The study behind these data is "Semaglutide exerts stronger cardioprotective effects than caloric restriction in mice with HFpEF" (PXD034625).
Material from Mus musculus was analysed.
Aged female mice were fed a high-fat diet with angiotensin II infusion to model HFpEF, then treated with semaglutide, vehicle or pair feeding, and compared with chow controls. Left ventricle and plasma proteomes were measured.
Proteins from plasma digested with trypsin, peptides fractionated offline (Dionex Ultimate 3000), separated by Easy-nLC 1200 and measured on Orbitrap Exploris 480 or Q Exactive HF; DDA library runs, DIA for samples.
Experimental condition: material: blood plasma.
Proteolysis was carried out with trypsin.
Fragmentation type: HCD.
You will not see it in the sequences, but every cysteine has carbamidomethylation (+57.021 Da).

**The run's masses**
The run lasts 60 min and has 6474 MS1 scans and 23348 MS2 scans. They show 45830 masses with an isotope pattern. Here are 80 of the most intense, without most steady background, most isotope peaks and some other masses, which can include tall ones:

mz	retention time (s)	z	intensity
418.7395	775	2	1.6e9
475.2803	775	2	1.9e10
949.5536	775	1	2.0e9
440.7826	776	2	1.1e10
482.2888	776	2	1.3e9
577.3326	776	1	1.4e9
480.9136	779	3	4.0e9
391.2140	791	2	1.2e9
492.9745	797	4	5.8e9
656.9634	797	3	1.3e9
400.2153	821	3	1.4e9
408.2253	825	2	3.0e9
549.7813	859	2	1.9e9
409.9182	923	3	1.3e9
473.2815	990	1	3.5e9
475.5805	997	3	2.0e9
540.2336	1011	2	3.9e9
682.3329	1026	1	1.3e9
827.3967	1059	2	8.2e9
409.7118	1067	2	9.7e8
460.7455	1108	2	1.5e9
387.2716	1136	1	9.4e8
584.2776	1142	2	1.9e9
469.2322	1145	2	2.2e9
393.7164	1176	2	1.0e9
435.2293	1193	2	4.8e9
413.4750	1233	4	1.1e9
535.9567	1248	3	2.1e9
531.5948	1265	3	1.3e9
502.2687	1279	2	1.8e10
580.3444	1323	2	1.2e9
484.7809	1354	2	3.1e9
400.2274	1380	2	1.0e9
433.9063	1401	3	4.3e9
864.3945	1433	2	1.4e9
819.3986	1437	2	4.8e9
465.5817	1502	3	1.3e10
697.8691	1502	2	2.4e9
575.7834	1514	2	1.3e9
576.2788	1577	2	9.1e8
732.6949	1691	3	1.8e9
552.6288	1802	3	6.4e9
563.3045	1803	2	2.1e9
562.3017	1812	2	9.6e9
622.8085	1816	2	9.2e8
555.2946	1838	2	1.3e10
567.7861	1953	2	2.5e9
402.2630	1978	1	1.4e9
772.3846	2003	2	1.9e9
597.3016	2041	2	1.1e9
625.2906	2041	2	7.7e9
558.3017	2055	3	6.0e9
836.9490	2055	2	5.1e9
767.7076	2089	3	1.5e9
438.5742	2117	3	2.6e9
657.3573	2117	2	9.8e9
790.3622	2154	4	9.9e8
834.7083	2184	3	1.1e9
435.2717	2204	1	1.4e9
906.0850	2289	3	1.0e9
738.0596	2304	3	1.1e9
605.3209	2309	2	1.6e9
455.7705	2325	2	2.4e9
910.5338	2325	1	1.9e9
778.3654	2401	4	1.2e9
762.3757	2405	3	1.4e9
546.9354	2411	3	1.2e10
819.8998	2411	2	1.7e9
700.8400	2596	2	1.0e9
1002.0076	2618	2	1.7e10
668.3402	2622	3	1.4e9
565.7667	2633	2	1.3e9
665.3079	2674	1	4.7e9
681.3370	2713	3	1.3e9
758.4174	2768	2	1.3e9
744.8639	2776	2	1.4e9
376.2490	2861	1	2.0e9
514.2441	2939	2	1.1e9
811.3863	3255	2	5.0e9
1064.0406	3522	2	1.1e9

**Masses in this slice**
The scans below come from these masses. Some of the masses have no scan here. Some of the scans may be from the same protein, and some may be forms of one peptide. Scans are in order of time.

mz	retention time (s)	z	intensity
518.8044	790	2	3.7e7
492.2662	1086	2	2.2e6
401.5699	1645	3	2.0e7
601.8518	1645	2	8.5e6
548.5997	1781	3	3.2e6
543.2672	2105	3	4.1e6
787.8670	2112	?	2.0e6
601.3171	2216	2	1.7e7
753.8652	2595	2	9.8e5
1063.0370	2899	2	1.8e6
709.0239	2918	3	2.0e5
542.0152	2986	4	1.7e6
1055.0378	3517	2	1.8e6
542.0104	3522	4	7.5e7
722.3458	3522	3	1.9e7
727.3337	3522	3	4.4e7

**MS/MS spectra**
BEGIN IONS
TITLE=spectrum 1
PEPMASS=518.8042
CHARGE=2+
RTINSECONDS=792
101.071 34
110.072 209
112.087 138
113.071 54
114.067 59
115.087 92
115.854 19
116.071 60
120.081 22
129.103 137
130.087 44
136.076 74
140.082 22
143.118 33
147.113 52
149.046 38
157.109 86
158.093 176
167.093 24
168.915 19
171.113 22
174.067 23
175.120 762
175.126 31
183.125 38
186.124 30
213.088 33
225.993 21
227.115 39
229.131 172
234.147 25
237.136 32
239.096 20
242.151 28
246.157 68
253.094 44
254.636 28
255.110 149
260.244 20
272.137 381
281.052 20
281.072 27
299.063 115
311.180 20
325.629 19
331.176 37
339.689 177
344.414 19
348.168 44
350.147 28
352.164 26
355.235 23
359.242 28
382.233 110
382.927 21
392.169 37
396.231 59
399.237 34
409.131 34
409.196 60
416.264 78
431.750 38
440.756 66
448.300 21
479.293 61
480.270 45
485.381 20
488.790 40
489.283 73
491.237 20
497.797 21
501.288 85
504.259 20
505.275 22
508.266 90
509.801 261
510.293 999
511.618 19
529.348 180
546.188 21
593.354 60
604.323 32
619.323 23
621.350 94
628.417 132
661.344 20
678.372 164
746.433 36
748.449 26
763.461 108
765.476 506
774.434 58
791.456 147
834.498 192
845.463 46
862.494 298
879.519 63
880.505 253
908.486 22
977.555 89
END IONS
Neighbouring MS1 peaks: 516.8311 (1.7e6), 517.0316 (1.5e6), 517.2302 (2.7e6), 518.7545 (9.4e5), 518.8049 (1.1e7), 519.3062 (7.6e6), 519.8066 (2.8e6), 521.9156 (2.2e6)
Fragment annotation: 175.120 is y1, 246.157 is y2, 359.242 is y3, 416.264 is y4, 529.348 is y5, 628.417 is y6, 765.476 is y7, 880.505 is y8, 440.756 is y8++, 272.137 is b2, 409.196 is b3, 508.266 is b4, 254.636 is b4++, 621.350 is b5, 311.180 is b5++, 678.372 is b6, 339.689 is b6++, 791.456 is b7, 396.231 is b7++, 862.494 is b8, 431.750 is b8++, 157.109 is y1-H2O, 158.093 is y1-NH3, 229.131 is y2-NH3, 399.237 is y4-NH3, 748.449 is y7-NH3, 255.110 is b2-NH3, 392.169 is b3-NH3, 491.237 is b4-NH3, 604.323 is b5-NH3, 661.344 is b6-NH3, 331.176 is b6-NH3++, 774.434 is b7-NH3, 845.463 is b8-NH3, 480.270 is a4, 593.354 is a5, 763.461 is a7, 834.498 is a8, 509.801 is p-H2O++, 510.293 is p-NH3++, 143.118 is internal-LG-CO, 171.113 is internal-LG, 237.136 is internal-HV, 242.151 is internal-GLA, 253.094 is internal-DH, 352.164 is internal-DHV, 355.235 is internal-LGLA, 110.072 is Imm-H, 112.087 is Imm-R-NH3
Best hit: RDHVLGLAR [99%]
Protein: Complement C3 (C3, P01027)

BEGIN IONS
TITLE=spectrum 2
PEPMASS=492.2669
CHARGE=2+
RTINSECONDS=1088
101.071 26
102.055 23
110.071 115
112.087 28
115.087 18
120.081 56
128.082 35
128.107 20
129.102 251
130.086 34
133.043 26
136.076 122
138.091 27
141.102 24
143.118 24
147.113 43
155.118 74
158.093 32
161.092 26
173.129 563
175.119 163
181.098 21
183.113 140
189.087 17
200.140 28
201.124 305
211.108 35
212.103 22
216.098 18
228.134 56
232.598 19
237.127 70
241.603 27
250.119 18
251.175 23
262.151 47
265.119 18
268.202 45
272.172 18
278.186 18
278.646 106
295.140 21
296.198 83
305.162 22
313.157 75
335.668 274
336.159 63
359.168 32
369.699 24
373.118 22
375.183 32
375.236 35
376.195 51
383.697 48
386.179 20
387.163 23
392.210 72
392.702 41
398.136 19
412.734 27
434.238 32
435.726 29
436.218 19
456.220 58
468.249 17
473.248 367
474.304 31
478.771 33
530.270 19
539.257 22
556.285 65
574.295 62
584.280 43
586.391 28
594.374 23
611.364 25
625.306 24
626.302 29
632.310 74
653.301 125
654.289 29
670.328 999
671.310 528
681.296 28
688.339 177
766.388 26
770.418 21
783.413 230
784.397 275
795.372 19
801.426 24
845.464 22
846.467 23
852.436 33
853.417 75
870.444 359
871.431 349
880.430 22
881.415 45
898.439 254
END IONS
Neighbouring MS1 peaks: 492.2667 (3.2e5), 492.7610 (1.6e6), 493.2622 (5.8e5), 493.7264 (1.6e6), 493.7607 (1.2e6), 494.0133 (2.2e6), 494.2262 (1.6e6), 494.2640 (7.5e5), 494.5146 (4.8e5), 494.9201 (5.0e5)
Fragment annotation: -
Best hit: no reliable match

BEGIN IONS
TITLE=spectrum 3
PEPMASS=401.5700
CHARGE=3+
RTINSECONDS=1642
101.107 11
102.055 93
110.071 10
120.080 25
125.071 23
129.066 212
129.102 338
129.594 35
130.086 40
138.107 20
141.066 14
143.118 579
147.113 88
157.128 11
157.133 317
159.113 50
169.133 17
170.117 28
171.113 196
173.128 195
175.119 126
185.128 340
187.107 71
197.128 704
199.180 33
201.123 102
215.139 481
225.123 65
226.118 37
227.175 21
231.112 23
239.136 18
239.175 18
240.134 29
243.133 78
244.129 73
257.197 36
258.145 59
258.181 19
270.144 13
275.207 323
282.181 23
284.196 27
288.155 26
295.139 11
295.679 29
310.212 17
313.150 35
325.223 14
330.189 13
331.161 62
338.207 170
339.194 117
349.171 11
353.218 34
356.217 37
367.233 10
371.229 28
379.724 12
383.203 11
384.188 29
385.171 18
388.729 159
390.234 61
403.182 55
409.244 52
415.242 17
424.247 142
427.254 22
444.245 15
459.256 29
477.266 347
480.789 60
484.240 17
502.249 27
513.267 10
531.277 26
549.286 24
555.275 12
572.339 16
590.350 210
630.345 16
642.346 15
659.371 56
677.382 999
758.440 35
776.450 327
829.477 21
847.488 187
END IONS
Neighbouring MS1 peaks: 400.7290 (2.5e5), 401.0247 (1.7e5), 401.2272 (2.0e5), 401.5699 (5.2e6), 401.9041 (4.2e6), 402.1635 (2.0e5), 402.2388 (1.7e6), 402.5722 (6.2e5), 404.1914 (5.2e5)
Fragment annotation: 147.113 is y1, 275.207 is y2, 138.107 is y2++, 390.234 is y3, 477.266 is y4, 239.136 is y4++, 590.350 is y5, 295.679 is y5++, 677.382 is y6, 339.194 is y6++, 776.450 is y7, 388.729 is y7++, 847.488 is y8, 424.247 is y8++, 480.789 is y9++, 243.133 is b2, 356.217 is b3, 427.254 is b4, 129.102 is y1-H2O, 130.086 is y1-NH3, 257.197 is y2-H2O, 258.181 is y2-NH3, 129.594 is y2-NH3++, 187.107 is y3-NH3++, 459.256 is y4-H2O, 572.339 is y5-H2O, 659.371 is y6-H2O, 330.189 is y6-H2O++, 758.440 is y7-H2O, 379.724 is y7-H2O++, 829.477 is y8-H2O, 415.242 is y8-H2O++, 225.123 is b2-H2O, 338.207 is b3-H2O, 409.244 is b4-H2O, 102.055 is a1, 215.139 is a2, 143.118 is internal-AV-CO, 157.133 is internal-LA-CO, 171.113 is internal-AV, 173.128 is internal-SL-CO, 185.128 is internal-LA, 199.180 is internal-IL-CO, 201.123 is internal-SL, 227.175 is internal-IL, 240.134 is internal-AVS-H2O, 244.129 is internal-DK, 258.145 is internal-AVS, 270.144 is internal-SLS-H2O, 284.196 is internal-LAV, 288.155 is internal-SLS, 313.150 is internal-SDK-H2O, 331.161 is internal-SDK, 371.229 is internal-LAVS, 403.182 is internal-SLSD, 444.245 is internal-LSDK, 101.107 is Imm-K
Best hit: EILAVSLSDKK [99%]
Protein: Complement C3 (C3, P01027)

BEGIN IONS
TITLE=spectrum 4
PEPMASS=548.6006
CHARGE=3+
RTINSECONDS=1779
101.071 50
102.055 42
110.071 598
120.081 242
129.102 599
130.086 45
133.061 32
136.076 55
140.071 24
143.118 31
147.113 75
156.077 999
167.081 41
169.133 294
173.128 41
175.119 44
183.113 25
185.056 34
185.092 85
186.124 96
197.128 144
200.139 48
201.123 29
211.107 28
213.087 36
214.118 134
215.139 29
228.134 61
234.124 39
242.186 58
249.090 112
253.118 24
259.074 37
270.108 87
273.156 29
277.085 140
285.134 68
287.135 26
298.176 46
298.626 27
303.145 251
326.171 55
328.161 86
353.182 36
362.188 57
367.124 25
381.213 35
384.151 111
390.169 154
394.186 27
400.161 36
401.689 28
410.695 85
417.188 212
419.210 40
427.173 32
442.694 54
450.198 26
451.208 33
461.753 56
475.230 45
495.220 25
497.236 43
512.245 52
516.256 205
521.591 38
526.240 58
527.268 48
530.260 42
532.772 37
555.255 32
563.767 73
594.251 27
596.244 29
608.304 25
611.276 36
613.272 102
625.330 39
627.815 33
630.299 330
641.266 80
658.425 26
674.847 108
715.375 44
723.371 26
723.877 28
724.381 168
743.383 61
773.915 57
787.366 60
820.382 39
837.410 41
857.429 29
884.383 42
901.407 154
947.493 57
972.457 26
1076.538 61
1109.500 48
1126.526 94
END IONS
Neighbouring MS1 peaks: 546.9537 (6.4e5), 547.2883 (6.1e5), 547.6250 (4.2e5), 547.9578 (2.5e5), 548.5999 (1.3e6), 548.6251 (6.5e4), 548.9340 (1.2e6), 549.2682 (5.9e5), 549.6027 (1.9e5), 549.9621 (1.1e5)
Fragment annotation: 156.077 is y1, 303.145 is y2, 417.188 is y3, 516.256 is y4, 630.299 is y5, 743.383 is y6, 857.429 is y7, 972.457 is y8, 1126.526 is y10, 563.767 is y10++, 627.815 is y11++, 277.085 is b2, 390.169 is b3, 787.366 is b7, 394.186 is b7++, 901.407 is b8, 451.208 is b8++, 285.134 is y2-H2O, 400.161 is y3-NH3, 613.272 is y5-NH3, 1109.500 is y10-NH3, 555.255 is y10-NH3++, 213.087 is b2-CH4SO, 259.074 is b2-H2O, 326.171 is b3-CH4SO, 328.161 is b6-NH3++, 723.371 is b7-CH4SO, 837.410 is b8-CH4SO, 884.383 is b8-NH3, 442.694 is b8-NH3++, 249.090 is a2, 527.268 is p-CH4SO+++, 186.124 is internal-NV-CO, 200.139 is internal-NL-CO, 214.118 is internal-NV, 228.134 is internal-NL, 242.186 is internal-LK, 270.108 is internal-PGD, 384.151 is internal-PGDN, 475.230 is internal-NVNF, 497.236 is internal-PGDNL, 611.276 is internal-PGDNLN, 102.055 is Imm-E, 110.071 is Imm-H, 120.081 is Imm-F
Best hit: M[Oxidation]ELKPGDNLNVNFH [99%]
Protein: Complement C3 (C3, P01027)

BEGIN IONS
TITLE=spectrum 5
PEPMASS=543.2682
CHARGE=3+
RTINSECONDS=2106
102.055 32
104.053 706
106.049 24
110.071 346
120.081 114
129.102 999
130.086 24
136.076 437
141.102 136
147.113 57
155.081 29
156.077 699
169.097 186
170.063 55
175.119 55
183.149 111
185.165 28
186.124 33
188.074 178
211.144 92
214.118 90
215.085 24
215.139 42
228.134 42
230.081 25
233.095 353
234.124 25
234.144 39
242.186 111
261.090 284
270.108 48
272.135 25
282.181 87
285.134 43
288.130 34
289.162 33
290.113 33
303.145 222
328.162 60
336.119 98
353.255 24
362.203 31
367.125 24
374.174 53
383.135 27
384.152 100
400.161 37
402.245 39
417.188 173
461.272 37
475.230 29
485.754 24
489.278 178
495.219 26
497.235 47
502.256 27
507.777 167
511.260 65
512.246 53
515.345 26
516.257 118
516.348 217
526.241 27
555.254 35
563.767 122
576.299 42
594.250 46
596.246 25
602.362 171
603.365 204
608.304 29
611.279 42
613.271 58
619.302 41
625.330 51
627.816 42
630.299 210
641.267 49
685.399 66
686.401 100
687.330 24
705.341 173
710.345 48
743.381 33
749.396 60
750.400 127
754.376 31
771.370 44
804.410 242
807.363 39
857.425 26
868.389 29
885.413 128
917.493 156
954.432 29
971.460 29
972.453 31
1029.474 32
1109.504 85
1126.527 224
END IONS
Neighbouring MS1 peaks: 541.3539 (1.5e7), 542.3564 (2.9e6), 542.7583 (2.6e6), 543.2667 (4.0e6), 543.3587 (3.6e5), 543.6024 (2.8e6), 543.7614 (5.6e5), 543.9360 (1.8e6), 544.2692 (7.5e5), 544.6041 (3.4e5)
Compared with scan 4, the neutral mass is about 16.00 Da lighter. Shared peaks include that scan's y4, y5, y6, y7, y8, y10, y10++ and y11++. Shifted by that mass: that scan's b2 to 261.090, b3 to 374.174, b7 to 771.370, b8 to 885.413.
Fragment annotation: 156.077 is y1, 303.145 is y2, 417.188 is y3, 516.257 is y4, 630.299 is y5, 743.381 is y6, 857.425 is y7, 972.453 is y8, 1029.474 is y9, 1126.527 is y10, 563.767 is y10++, 627.816 is y11++, 261.090 is b2, 374.174 is b3, 771.370 is b7, 885.413 is b8, 285.134 is y2-H2O, 400.161 is y3-NH3, 613.271 is y5-NH3, 1109.504 is y10-NH3, 555.254 is y10-NH3++, 619.302 is y11-NH3++, 868.389 is b8-NH3, 233.095 is a2, 155.081 is internal-PG, 186.124 is internal-NV-CO, 214.118 is internal-NV, 228.134 is internal-NL, 242.186 is internal-LK, 270.108 is internal-PGD, 328.162 is internal-NVN, 384.152 is internal-PGDN, 475.230 is internal-NVNF, 497.235 is internal-PGDNL, 611.279 is internal-PGDNLN, 102.055 is Imm-E, 104.053 is Imm-M, 110.071 is Imm-H, 120.081 is Imm-F
Best hit: MELKPGDNLNVNFH [99%]
Protein: Complement C3 (C3, P01027)

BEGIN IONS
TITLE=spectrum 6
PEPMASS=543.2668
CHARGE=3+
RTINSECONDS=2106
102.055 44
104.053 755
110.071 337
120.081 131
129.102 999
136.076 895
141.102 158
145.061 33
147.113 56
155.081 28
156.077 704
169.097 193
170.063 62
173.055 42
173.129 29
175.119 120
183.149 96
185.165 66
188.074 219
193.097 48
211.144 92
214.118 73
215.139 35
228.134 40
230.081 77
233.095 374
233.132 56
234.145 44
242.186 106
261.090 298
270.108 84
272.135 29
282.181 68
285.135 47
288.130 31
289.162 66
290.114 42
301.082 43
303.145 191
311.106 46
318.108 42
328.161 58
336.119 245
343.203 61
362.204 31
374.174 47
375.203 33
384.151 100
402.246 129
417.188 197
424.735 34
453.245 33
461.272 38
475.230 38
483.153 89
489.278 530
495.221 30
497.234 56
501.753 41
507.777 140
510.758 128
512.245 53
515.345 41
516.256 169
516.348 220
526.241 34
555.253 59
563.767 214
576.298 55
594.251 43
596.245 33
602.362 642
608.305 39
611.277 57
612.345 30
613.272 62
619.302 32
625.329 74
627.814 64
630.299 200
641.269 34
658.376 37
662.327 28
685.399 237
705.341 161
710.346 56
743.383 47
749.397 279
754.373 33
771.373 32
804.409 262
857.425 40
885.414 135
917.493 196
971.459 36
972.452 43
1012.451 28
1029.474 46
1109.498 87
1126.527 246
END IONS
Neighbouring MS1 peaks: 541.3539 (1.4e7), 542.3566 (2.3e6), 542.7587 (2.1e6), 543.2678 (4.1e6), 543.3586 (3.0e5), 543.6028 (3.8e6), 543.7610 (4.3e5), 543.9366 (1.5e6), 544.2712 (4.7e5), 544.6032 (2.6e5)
The same precursor as scan 5 and at about the same time. The peaks in common include scan 5's y5, y6, y7, y8, y9, y10, y10++ and y11++.
Fragment annotation: 156.077 is y1, 303.145 is y2, 417.188 is y3, 516.256 is y4, 630.299 is y5, 743.383 is y6, 857.425 is y7, 972.452 is y8, 1029.474 is y9, 1126.527 is y10, 563.767 is y10++, 627.814 is y11++, 261.090 is b2, 374.174 is b3, 771.373 is b7, 885.414 is b8, 285.135 is y2-H2O, 613.272 is y5-NH3, 1012.451 is y9-NH3, 1109.498 is y10-NH3, 555.253 is y10-NH3++, 619.302 is y11-NH3++, 233.095 is a2, 270.108 is internal-PGD, 328.161 is internal-NVN, 384.151 is internal-PGDN, 475.230 is internal-NVNF, 497.234 is internal-PGDNL, 611.277 is internal-PGDNLN, 102.055 is Imm-E, 104.053 is Imm-M, 110.071 is Imm-H, 120.081 is Imm-F
Best hit: MELKPGDNLNVNFH [99%]
Protein: Complement C3 (C3, P01027)

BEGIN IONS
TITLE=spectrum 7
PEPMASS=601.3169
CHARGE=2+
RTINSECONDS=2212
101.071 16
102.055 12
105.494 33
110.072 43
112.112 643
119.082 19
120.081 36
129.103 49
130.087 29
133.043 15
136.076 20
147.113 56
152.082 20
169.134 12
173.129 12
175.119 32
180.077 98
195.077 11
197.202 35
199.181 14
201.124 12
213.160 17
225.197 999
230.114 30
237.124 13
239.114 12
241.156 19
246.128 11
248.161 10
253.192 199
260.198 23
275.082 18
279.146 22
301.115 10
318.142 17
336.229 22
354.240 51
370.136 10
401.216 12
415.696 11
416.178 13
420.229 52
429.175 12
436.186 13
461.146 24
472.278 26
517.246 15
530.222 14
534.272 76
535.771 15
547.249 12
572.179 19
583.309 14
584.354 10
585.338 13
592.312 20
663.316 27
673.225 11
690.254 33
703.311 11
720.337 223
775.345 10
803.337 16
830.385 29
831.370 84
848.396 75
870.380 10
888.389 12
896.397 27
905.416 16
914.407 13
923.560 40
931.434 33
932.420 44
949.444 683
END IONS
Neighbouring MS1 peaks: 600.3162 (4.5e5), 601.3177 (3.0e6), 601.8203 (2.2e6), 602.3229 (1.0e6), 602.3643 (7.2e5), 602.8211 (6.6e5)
Fragment annotation: 147.113 is y1, 260.198 is y2, 420.229 is y3, 534.272 is y4, 663.316 is y5, 720.337 is y6, 848.396 is y7, 949.444 is y8, 253.192 is b2, 354.240 is b3, 129.103 is y1-H2O, 130.087 is y1-NH3, 517.246 is y4-NH3, 703.311 is y6-NH3, 830.385 is y7-H2O, 831.370 is y7-NH3, 415.696 is y7-H2O++, 931.434 is y8-H2O, 932.420 is y8-NH3, 336.229 is b3-H2O, 112.112 is a1, 225.197 is a2, 592.312 is p-H2O++, 230.114 is internal-TQ, 275.082 is internal-NC, 301.115 is internal-GEN, 416.178 is internal-TQGE, 429.175 is internal-QGEN, 461.146 is internal-GENC, 101.071 is Imm-Q, 102.055 is Imm-E, 133.043 is Imm-C(cam)
Best hit: [Delta:H(2)C(2)]-LITQGENCIK [80%]
Protein: Complement C3 (C3, P01027), if the peptide is right

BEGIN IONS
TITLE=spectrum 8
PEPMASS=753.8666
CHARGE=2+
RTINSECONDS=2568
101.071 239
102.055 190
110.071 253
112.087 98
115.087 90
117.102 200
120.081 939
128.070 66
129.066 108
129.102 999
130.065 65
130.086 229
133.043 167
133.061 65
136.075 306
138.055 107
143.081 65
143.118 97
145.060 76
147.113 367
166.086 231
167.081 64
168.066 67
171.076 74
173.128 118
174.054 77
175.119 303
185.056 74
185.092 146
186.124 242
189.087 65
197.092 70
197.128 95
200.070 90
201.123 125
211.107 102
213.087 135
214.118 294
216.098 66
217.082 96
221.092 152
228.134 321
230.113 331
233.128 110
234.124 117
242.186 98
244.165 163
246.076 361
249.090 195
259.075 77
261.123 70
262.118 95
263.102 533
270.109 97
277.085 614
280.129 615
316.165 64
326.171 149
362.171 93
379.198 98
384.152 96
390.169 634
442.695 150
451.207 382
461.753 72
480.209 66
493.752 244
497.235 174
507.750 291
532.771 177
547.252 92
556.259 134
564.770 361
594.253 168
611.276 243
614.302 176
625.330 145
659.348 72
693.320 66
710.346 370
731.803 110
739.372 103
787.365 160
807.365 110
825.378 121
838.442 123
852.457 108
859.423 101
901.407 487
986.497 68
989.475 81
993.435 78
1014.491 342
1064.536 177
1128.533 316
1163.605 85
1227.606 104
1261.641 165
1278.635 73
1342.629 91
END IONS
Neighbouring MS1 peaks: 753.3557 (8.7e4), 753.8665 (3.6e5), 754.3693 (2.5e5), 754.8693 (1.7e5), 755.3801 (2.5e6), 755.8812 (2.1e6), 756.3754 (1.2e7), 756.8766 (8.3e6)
Against scan 4, this peptide measures about 137.06 Da lighter. Shared peaks include scan 4's b2, b3, b7, b8 and b8++. Shifted by that mass: scan 4's y2 to 166.086 (y1 here), y3 to 280.129 (y2 here), y4 to 379.198 (y3 here), y10 to 989.475 (y9 here).
Fragment annotation: 166.086 is y1, 280.129 is y2, 379.198 is y3, 989.475 is y9, 277.085 is b2, 390.169 is b3, 787.365 is b7, 901.407 is b8, 451.207 is b8++, 1014.491 is b9, 507.750 is b9++, 1128.533 is b10, 564.770 is b10++, 1227.606 is b11, 614.302 is b11++, 262.118 is y2-H2O, 263.102 is y2-NH3, 213.087 is b2-CH4SO, 259.075 is b2-H2O, 326.171 is b3-CH4SO, 442.695 is b8-NH3++, 1064.536 is b10-CH4SO, 556.259 is b10-NH3++, 1163.605 is b11-CH4SO, 249.090 is a2, 362.171 is a3, 986.497 is a9, 270.109 is internal-PGD, 384.152 is internal-PGDN, 497.235 is internal-PGDNL, 611.276 is internal-PGDNLN, 102.055 is Imm-E, 120.081 is Imm-F
Best hit: M[Oxidation]ELKPGDNLNVNF [99%]
Protein: Complement C3 (C3, P01027)

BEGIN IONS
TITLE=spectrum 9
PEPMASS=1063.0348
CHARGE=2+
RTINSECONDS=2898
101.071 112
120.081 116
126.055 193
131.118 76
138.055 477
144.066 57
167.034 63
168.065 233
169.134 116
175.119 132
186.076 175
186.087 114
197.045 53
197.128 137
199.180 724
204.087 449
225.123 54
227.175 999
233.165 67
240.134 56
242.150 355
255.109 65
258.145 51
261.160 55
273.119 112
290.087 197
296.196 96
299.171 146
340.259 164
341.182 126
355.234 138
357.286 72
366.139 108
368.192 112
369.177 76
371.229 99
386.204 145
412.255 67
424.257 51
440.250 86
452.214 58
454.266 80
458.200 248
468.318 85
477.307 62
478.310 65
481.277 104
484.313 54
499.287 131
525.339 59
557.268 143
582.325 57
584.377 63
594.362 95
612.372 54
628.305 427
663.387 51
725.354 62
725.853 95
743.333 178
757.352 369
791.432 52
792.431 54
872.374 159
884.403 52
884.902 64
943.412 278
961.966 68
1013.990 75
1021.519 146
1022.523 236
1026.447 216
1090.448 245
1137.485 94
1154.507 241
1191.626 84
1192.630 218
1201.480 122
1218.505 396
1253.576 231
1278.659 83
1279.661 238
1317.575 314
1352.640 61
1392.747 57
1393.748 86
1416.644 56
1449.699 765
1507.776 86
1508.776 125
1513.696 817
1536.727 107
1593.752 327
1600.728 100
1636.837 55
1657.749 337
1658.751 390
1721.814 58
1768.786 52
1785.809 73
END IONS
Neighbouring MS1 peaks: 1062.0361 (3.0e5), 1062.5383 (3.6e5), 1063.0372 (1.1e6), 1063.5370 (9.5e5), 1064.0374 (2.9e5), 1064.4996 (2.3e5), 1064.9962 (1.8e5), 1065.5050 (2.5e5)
Fragment annotation: 175.119 is y1, 458.200 is y4, 557.268 is y5, 628.305 is y6, 743.333 is y7, 872.374 is y8, 943.412 is y9, 1090.448 is y10, 1218.505 is y11, 1317.575 is y12, 1416.644 is y13, 1513.696 is y14, 757.352 is y14++, 1600.728 is y15, 1657.749 is y16, 1785.809 is y17, 227.175 is b2, 340.259 is b3, 468.318 is b4, 525.339 is b5, 612.372 is b6, 1026.447 is y10-CH4SO, 1154.507 is y11-CH4SO, 1201.480 is y11-NH3, 1253.576 is y12-CH4SO, 1352.640 is y13-CH4SO, 1449.699 is y14-CH4SO, 725.354 is y14-CH4SO++, 1536.727 is y15-CH4SO, 1593.752 is y16-CH4SO, 1721.814 is y17-CH4SO, 1768.786 is y17-NH3, 884.403 is y17-H2O++, 884.902 is y17-NH3++, 594.362 is b6-H2O, 199.180 is a2, 584.377 is a6, 169.134 is internal-PV-CO, 186.087 is internal-QG, 197.128 is internal-PV, 242.150 is internal-LQ, 255.109 is internal-QGS-H2O, 273.119 is internal-QGS, 296.196 is internal-PVV, 299.171 is internal-LQG, 341.182 is internal-GSPV, 355.234 is internal-ILQ, 386.204 is internal-LQGS, 412.255 is internal-ILQG, 424.257 is internal-PVVQ, 101.071 is Imm-Q, 725.853 is y14-CH4SO++ isotope, 1658.751 is y16 isotope
Best hit: IILQGSPVVQM[Oxidation]AEDAVD[Dehydrated]GER [65%]; else IILQGSPVVQM[Oxidation]AEDAVDGE[Dehydrated]R [25%]
Protein: Complement C3 (C3, P01027)

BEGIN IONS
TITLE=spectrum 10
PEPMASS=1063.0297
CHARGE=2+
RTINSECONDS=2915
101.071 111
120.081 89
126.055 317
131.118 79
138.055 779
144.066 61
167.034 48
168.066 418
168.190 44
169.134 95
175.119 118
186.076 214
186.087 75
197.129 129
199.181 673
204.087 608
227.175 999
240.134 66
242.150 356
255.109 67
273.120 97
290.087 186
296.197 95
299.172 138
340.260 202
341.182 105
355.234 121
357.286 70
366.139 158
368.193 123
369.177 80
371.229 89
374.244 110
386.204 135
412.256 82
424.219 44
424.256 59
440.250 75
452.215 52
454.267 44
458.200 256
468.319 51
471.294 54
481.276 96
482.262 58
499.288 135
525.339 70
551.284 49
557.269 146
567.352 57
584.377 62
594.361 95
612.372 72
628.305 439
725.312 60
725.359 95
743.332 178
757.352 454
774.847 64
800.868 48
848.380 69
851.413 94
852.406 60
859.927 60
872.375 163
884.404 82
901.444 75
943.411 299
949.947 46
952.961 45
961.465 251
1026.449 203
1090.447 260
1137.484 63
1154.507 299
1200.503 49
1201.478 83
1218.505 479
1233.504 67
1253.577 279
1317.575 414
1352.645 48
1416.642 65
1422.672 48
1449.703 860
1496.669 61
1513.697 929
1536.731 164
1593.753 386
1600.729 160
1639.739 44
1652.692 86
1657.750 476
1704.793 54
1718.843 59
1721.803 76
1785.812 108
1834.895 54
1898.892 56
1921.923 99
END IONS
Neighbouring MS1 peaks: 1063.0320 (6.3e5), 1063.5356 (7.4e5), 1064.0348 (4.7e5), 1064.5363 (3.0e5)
Fragment annotation: 175.119 is y1, 458.200 is y4, 557.269 is y5, 628.305 is y6, 743.332 is y7, 872.375 is y8, 943.411 is y9, 1090.447 is y10, 1218.505 is y11, 1317.575 is y12, 1416.642 is y13, 1513.697 is y14, 757.352 is y14++, 1600.729 is y15, 800.868 is y15++, 1657.750 is y16, 1785.812 is y17, 1898.892 is y18, 949.947 is y18++, 227.175 is b2, 340.260 is b3, 468.319 is b4, 525.339 is b5, 612.372 is b6, 1026.449 is y10-CH4SO, 1154.507 is y11-CH4SO, 1200.503 is y11-H2O, 1201.478 is y11-NH3, 1253.577 is y12-CH4SO, 1352.645 is y13-CH4SO, 1449.703 is y14-CH4SO, 1496.669 is y14-NH3, 1536.731 is y15-CH4SO, 1593.753 is y16-CH4SO, 1639.739 is y16-H2O, 1721.803 is y17-CH4SO, 884.404 is y17-H2O++, 1834.895 is y18-CH4SO, 594.361 is b6-H2O, 199.181 is a2, 584.377 is a6, 169.134 is internal-PV-CO, 186.087 is internal-QG, 197.129 is internal-PV, 242.150 is internal-LQ, 255.109 is internal-QGS-H2O, 273.120 is internal-QGS, 296.197 is internal-PVV, 299.172 is internal-LQG, 341.182 is internal-GSPV, 355.234 is internal-ILQ, 386.204 is internal-LQGS, 412.256 is internal-ILQG, 424.256 is internal-PVVQ, 101.071 is Imm-Q
Best hit: IILQGSPVVQM[Oxidation]AEDAVD[Dehydrated]GER [65%]; else IILQGSPVVQM[Oxidation]AEDAVDGE[Dehydrated]R [25%]
Protein: Complement C3 (C3, P01027)

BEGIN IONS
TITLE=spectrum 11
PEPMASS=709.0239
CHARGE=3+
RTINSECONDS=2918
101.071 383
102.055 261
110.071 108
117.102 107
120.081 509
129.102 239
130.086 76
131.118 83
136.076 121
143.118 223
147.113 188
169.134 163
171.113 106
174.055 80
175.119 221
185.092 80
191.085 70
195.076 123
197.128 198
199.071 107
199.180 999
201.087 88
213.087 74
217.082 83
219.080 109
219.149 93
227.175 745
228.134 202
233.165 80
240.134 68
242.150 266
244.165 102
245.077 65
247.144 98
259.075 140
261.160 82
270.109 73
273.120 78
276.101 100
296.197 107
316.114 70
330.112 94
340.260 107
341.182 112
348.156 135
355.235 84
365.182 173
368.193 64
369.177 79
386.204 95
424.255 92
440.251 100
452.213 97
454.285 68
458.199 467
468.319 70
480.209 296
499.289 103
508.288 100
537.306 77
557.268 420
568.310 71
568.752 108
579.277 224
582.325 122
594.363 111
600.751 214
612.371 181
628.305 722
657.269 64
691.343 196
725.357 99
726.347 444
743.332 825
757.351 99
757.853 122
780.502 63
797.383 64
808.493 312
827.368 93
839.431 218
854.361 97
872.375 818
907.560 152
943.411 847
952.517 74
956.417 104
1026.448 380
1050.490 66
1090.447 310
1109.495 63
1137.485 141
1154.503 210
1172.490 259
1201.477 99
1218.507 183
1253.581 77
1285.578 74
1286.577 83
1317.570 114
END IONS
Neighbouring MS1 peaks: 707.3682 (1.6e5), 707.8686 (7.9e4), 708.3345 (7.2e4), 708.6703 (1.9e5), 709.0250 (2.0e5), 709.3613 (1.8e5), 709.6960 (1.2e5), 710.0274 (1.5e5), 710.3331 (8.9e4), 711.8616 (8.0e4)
Fragment annotation: 175.119 is y1, 458.199 is y4, 557.268 is y5, 628.305 is y6, 743.332 is y7, 872.375 is y8, 943.411 is y9, 1090.447 is y10, 1218.507 is y11, 1317.570 is y12, 757.351 is y14++, 227.175 is b2, 340.260 is b3, 468.319 is b4, 612.371 is b6, 808.493 is b8, 907.560 is b9, 854.361 is y8-H2O, 1026.448 is y10-CH4SO, 1154.503 is y11-CH4SO, 1201.477 is y11-NH3, 600.751 is y11-H2O++, 1253.581 is y12-CH4SO, 725.357 is y14-CH4SO++, 594.363 is b6-H2O, 199.180 is a2, 780.502 is a8, 143.118 is internal-AV-CO, 169.134 is internal-PV-CO, 171.113 is internal-AV, 185.092 is internal-SP, 191.085 is internal-M[Oxidation]A-CO, 197.128 is internal-PV, 201.087 is internal-AE, 217.082 is internal-ED-CO, 219.080 is internal-M[Oxidation]A, 228.134 is internal-VQ, 242.150 is internal-LQ, 245.077 is internal-ED, 273.120 is internal-QGS, 276.101 is internal-QM[Oxidation], 296.197 is internal-PVV, 316.114 is internal-AED, 341.182 is internal-GSPV, 355.235 is internal-ILQ, 386.204 is internal-LQGS, 424.255 is internal-PVVQ, 101.071 is Imm-Q, 102.055 is Imm-E, 757.853 is y14++ isotope
Best hit: IILQGSPVVQM[Oxidation]AEDAVD[Dehydrated]GER [65%]; else IILQGSPVVQM[Oxidation]AEDAVDGE[Dehydrated]R [25%]
Protein: Complement C3 (C3, P01027)

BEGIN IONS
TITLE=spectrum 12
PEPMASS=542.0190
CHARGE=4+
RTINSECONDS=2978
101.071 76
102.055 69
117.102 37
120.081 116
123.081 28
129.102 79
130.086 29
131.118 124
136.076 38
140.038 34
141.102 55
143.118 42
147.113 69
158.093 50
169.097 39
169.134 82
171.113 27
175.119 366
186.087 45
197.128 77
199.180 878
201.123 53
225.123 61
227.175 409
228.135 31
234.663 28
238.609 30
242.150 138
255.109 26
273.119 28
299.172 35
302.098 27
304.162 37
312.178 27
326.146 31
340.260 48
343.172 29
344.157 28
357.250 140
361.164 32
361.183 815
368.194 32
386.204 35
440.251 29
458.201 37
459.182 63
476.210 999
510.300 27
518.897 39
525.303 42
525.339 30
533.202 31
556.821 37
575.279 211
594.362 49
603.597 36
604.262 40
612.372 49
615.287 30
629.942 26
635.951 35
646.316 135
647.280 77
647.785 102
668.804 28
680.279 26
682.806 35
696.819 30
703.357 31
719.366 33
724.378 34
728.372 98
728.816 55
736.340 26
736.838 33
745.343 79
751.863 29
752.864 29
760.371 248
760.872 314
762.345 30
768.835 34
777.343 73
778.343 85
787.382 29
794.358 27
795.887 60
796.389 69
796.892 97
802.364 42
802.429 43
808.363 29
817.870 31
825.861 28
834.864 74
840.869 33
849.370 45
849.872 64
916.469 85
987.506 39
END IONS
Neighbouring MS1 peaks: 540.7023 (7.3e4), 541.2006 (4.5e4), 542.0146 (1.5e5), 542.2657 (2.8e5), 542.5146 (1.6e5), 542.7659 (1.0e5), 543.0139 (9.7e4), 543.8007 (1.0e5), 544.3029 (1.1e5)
Fragment annotation: 175.119 is y1, 304.162 is y2, 361.183 is y3, 476.210 is y4, 238.609 is y4++, 575.279 is y5, 646.316 is y6, 728.816 is y13++, 777.343 is y14++, 849.370 is y16++, 227.175 is b2, 340.260 is b3, 525.339 is b5, 612.372 is b6, 158.093 is y1-NH3, 343.172 is y3-H2O, 344.157 is y3-NH3, 458.201 is y4-H2O, 459.182 is y4-NH3, 696.819 is y13-CH4SO++, 745.343 is y14-CH4SO++, 768.835 is y14-NH3++, 840.869 is y16-NH3++, 594.362 is b6-H2O, 199.180 is a2, 143.118 is internal-AV-CO, 169.134 is internal-PV-CO, 171.113 is internal-AV, 186.087 is internal-QG, 197.128 is internal-PV, 228.135 is internal-VQ, 242.150 is internal-LQ, 255.109 is internal-QGS-H2O, 273.119 is internal-QGS, 299.172 is internal-LQG, 302.098 is internal-DGE, 386.204 is internal-LQGS, 101.071 is Imm-Q, 102.055 is Imm-E, 849.872 is y16++ isotope
Best hit: IILQGSPVVQM[Oxidation]AEDAVDGER plus a sodium ion in place of a proton (+21.982 Da), site not determined [85%]
Protein: Complement C3 (C3, P01027)

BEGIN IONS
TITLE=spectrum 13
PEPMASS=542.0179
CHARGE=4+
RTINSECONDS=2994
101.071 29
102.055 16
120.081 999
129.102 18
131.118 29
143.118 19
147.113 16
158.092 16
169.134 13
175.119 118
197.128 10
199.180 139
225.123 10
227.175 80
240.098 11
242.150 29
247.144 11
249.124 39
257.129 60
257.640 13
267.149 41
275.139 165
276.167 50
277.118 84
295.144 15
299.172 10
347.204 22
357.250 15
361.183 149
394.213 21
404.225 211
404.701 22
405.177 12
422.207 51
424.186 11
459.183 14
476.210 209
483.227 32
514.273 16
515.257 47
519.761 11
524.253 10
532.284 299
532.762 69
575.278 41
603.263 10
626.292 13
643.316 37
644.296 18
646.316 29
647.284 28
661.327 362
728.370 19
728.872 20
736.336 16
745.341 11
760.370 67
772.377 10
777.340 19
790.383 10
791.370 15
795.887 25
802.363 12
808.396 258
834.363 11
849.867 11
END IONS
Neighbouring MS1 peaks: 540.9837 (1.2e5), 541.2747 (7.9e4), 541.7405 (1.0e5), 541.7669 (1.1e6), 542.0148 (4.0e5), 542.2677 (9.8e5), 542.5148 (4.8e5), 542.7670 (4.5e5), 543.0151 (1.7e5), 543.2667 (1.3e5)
Fragment annotation: 175.119 is y1, 361.183 is y3, 476.210 is y4, 575.278 is y5, 646.316 is y6, 777.340 is y14++, 227.175 is b2, 158.092 is y1-NH3, 459.183 is y4-NH3, 199.180 is a2, 101.071 is Imm-Q, 102.055 is Imm-E
Best hit: IILQGSPVVQM[Oxidation]AEDAVDGER with a sodium ion in place of a proton (+21.982 Da); the site is not settled [35%]
Protein: Complement C3 (C3, P01027), if the peptide is right

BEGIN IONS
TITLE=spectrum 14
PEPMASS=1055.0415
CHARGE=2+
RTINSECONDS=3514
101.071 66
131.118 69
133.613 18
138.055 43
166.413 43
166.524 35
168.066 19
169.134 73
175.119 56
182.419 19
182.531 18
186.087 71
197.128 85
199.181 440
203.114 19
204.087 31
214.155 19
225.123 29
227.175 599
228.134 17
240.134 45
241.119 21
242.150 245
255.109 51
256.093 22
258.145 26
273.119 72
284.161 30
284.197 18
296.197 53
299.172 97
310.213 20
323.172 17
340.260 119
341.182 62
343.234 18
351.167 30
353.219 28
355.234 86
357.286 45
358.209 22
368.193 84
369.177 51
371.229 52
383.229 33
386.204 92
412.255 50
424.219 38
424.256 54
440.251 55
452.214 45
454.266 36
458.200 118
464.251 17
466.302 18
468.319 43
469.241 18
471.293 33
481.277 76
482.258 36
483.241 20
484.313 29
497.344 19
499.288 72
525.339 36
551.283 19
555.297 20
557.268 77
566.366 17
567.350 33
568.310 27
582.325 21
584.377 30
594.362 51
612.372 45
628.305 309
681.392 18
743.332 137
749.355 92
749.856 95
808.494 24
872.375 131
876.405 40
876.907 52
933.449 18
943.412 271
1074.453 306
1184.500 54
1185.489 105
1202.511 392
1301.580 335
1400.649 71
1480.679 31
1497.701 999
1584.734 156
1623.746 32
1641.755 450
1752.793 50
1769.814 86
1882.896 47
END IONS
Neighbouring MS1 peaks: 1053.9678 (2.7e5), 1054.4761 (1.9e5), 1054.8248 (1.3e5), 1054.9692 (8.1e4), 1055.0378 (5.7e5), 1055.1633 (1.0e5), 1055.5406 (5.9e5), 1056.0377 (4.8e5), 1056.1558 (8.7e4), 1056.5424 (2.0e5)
Against scan 12, the neutral mass is about 55.98 Da lighter. Recurring here: scan 12's b2, b3, b5, b6 and y1. Moved by the same mass, divided by the ion's charge: scan 12's y14++ to 749.355.
Fragment annotation: 175.119 is y1, 458.200 is y4, 557.268 is y5, 628.305 is y6, 743.332 is y7, 872.375 is y8, 943.412 is y9, 1074.453 is y10, 1202.511 is y11, 1301.580 is y12, 1400.649 is y13, 1497.701 is y14, 749.355 is y14++, 1584.734 is y15, 1641.755 is y16, 1769.814 is y17, 1882.896 is y18, 227.175 is b2, 340.260 is b3, 468.319 is b4, 525.339 is b5, 612.372 is b6, 808.494 is b8, 1184.500 is y11-H2O, 1185.489 is y11-NH3, 1480.679 is y14-NH3, 1623.746 is y16-H2O, 1752.793 is y17-NH3, 876.405 is y17-H2O++, 594.362 is b6-H2O, 199.181 is a2, 497.344 is a5, 584.377 is a6, 169.134 is internal-PV-CO, 186.087 is internal-QG, 197.128 is internal-PV, 214.155 is internal-LQ-CO, 228.134 is internal-VQ, 242.150 is internal-LQ, 255.109 is internal-QGS-H2O, 273.119 is internal-QGS, 284.161 is internal-SPV, 296.197 is internal-PVV, 299.172 is internal-LQG, 341.182 is internal-GSPV, 355.234 is internal-ILQ, 383.229 is internal-SPVV, 386.204 is internal-LQGS, 412.255 is internal-ILQG, 424.256 is internal-PVVQ, 555.297 is internal-PVVQM, 101.071 is Imm-Q, 749.856 is y14++ isotope, 876.907 is y17-H2O++ isotope
Best hit: IILQGSPVVQMAEDAVD[Dehydrated]GER [65%]; else IILQGSPVVQMAEDAVDGE[Dehydrated]R [25%]
Protein: Complement C3 (C3, P01027)

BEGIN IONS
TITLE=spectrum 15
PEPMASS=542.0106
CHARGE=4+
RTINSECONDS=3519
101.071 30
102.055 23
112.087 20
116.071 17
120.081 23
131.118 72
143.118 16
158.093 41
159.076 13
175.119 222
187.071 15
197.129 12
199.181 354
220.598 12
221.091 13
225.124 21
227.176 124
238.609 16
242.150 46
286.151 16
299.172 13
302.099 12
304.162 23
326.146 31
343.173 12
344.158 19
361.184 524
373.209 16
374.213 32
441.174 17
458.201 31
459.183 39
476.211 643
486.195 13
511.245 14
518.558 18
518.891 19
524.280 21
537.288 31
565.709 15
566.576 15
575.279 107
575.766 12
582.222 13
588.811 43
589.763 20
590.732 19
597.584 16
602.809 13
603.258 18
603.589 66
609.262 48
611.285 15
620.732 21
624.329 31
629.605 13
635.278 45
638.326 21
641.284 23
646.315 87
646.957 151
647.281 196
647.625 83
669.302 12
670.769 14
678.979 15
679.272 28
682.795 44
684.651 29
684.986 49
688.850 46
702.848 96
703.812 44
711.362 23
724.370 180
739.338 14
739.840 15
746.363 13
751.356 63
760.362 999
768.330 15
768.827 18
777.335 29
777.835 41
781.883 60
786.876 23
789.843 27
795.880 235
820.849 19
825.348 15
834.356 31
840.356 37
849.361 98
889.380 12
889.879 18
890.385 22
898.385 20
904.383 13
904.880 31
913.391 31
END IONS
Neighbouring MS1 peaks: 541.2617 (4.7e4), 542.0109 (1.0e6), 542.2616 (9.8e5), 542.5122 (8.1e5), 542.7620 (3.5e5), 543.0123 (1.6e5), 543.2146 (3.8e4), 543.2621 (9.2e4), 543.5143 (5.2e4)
Same precursor as scan 12, but 9 min later. A modification may sit on another residue here, which would move the fragments between the two sites. The peaks in common include that scan's y2, y3, y4, y4++, y5, y6, y14++ and y16++.
Fragment annotation: 175.119 is y1, 304.162 is y2, 361.184 is y3, 476.211 is y4, 238.609 is y4++, 575.279 is y5, 646.315 is y6, 565.709 is y10++, 679.272 is y12++, 777.335 is y14++, 820.849 is y15++, 849.361 is y16++, 913.391 is y17++, 227.176 is b2, 158.093 is y1-NH3, 286.151 is y2-H2O, 343.173 is y3-H2O, 344.158 is y3-NH3, 458.201 is y4-H2O, 459.183 is y4-NH3, 620.732 is y11-H2O++, 768.330 is y14-H2O++, 768.827 is y14-NH3++, 840.356 is y16-H2O++, 904.383 is y17-H2O++, 904.880 is y17-NH3++, 199.181 is a2, 159.076 is internal-DA-CO, 187.071 is internal-DA, 197.129 is internal-PV, 242.150 is internal-LQ, 299.172 is internal-LQG, 302.099 is internal-DGE, 101.071 is Imm-Q, 102.055 is Imm-E, 112.087 is Imm-R-NH3, 777.835 is y14++ isotope
Best hit: IILQGSPVVQMAEDAVDGER with a calcium ion in place of two protons (+37.947 Da); the site is not settled [90%]
Protein: Complement C3 (C3, P01027)

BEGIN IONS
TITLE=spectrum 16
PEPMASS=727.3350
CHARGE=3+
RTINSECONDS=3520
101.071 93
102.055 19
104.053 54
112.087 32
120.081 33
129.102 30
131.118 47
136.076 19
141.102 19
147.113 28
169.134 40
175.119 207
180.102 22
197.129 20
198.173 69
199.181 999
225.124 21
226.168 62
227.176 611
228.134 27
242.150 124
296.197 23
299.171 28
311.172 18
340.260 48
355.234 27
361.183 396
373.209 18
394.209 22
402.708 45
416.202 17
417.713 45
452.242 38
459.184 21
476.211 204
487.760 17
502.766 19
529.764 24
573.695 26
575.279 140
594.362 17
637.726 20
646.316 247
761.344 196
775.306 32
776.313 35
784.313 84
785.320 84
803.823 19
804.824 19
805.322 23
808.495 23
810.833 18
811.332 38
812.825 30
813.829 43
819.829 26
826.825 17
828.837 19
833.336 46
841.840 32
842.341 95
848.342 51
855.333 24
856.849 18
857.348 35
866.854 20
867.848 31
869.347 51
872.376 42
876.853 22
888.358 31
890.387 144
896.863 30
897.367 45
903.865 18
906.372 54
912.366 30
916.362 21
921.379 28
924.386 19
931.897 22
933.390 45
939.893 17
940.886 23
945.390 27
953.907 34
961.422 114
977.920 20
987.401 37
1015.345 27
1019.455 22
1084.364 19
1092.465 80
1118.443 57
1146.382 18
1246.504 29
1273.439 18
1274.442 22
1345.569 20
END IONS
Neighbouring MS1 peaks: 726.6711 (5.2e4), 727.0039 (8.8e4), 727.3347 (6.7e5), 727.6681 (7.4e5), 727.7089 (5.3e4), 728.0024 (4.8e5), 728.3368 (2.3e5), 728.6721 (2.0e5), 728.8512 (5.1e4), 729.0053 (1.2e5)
Fragment annotation: -
Best hit: unidentified

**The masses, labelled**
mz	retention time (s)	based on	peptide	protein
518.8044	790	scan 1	RDHVLGLAR	C3
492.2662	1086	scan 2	unknown	-
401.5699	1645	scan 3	EILAVSLSDKK	C3
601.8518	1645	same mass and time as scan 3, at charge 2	EILAVSLSDKK	C3
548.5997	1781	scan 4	M[Oxidation]ELKPGDNLNVNFH	C3
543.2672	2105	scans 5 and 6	MELKPGDNLNVNFH	C3
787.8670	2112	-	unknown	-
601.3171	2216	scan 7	[Delta:H(2)C(2)]-LITQGENCIK (uncertain)	C3, if the peptide is right
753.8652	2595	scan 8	M[Oxidation]ELKPGDNLNVNF	C3
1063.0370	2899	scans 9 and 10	IILQGSPVVQM[Oxidation]AEDAVD[Dehydrated]GER (site uncertain)	C3
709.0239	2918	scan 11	IILQGSPVVQM[Oxidation]AEDAVD[Dehydrated]GER (site uncertain)	C3
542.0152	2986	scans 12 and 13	IILQGSPVVQM[Oxidation]AEDAVDGER with a sodium ion in place of a proton (+21.982 Da); the site is not settled	C3
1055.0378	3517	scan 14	IILQGSPVVQMAEDAVD[Dehydrated]GER (site uncertain)	C3
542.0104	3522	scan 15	IILQGSPVVQMAEDAVDGER plus a calcium ion in place of two protons (+37.947 Da), site not determined	C3
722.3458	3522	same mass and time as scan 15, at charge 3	IILQGSPVVQMAEDAVDGER and a calcium ion in place of two protons (+37.947 Da), position not fixed by the fragments	C3
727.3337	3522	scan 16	unknown	-

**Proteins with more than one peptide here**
- Scans 1, 3, 4, 5, 6, 8, 9, 10, 11, 12, 14 and 15: 5 peptides of Complement C3 (C3, P01027). These scans cover residues 463-476, 740-748, 803-813 and 980-999 of its 1663 residues. Scans 7 and 13 may belong here too.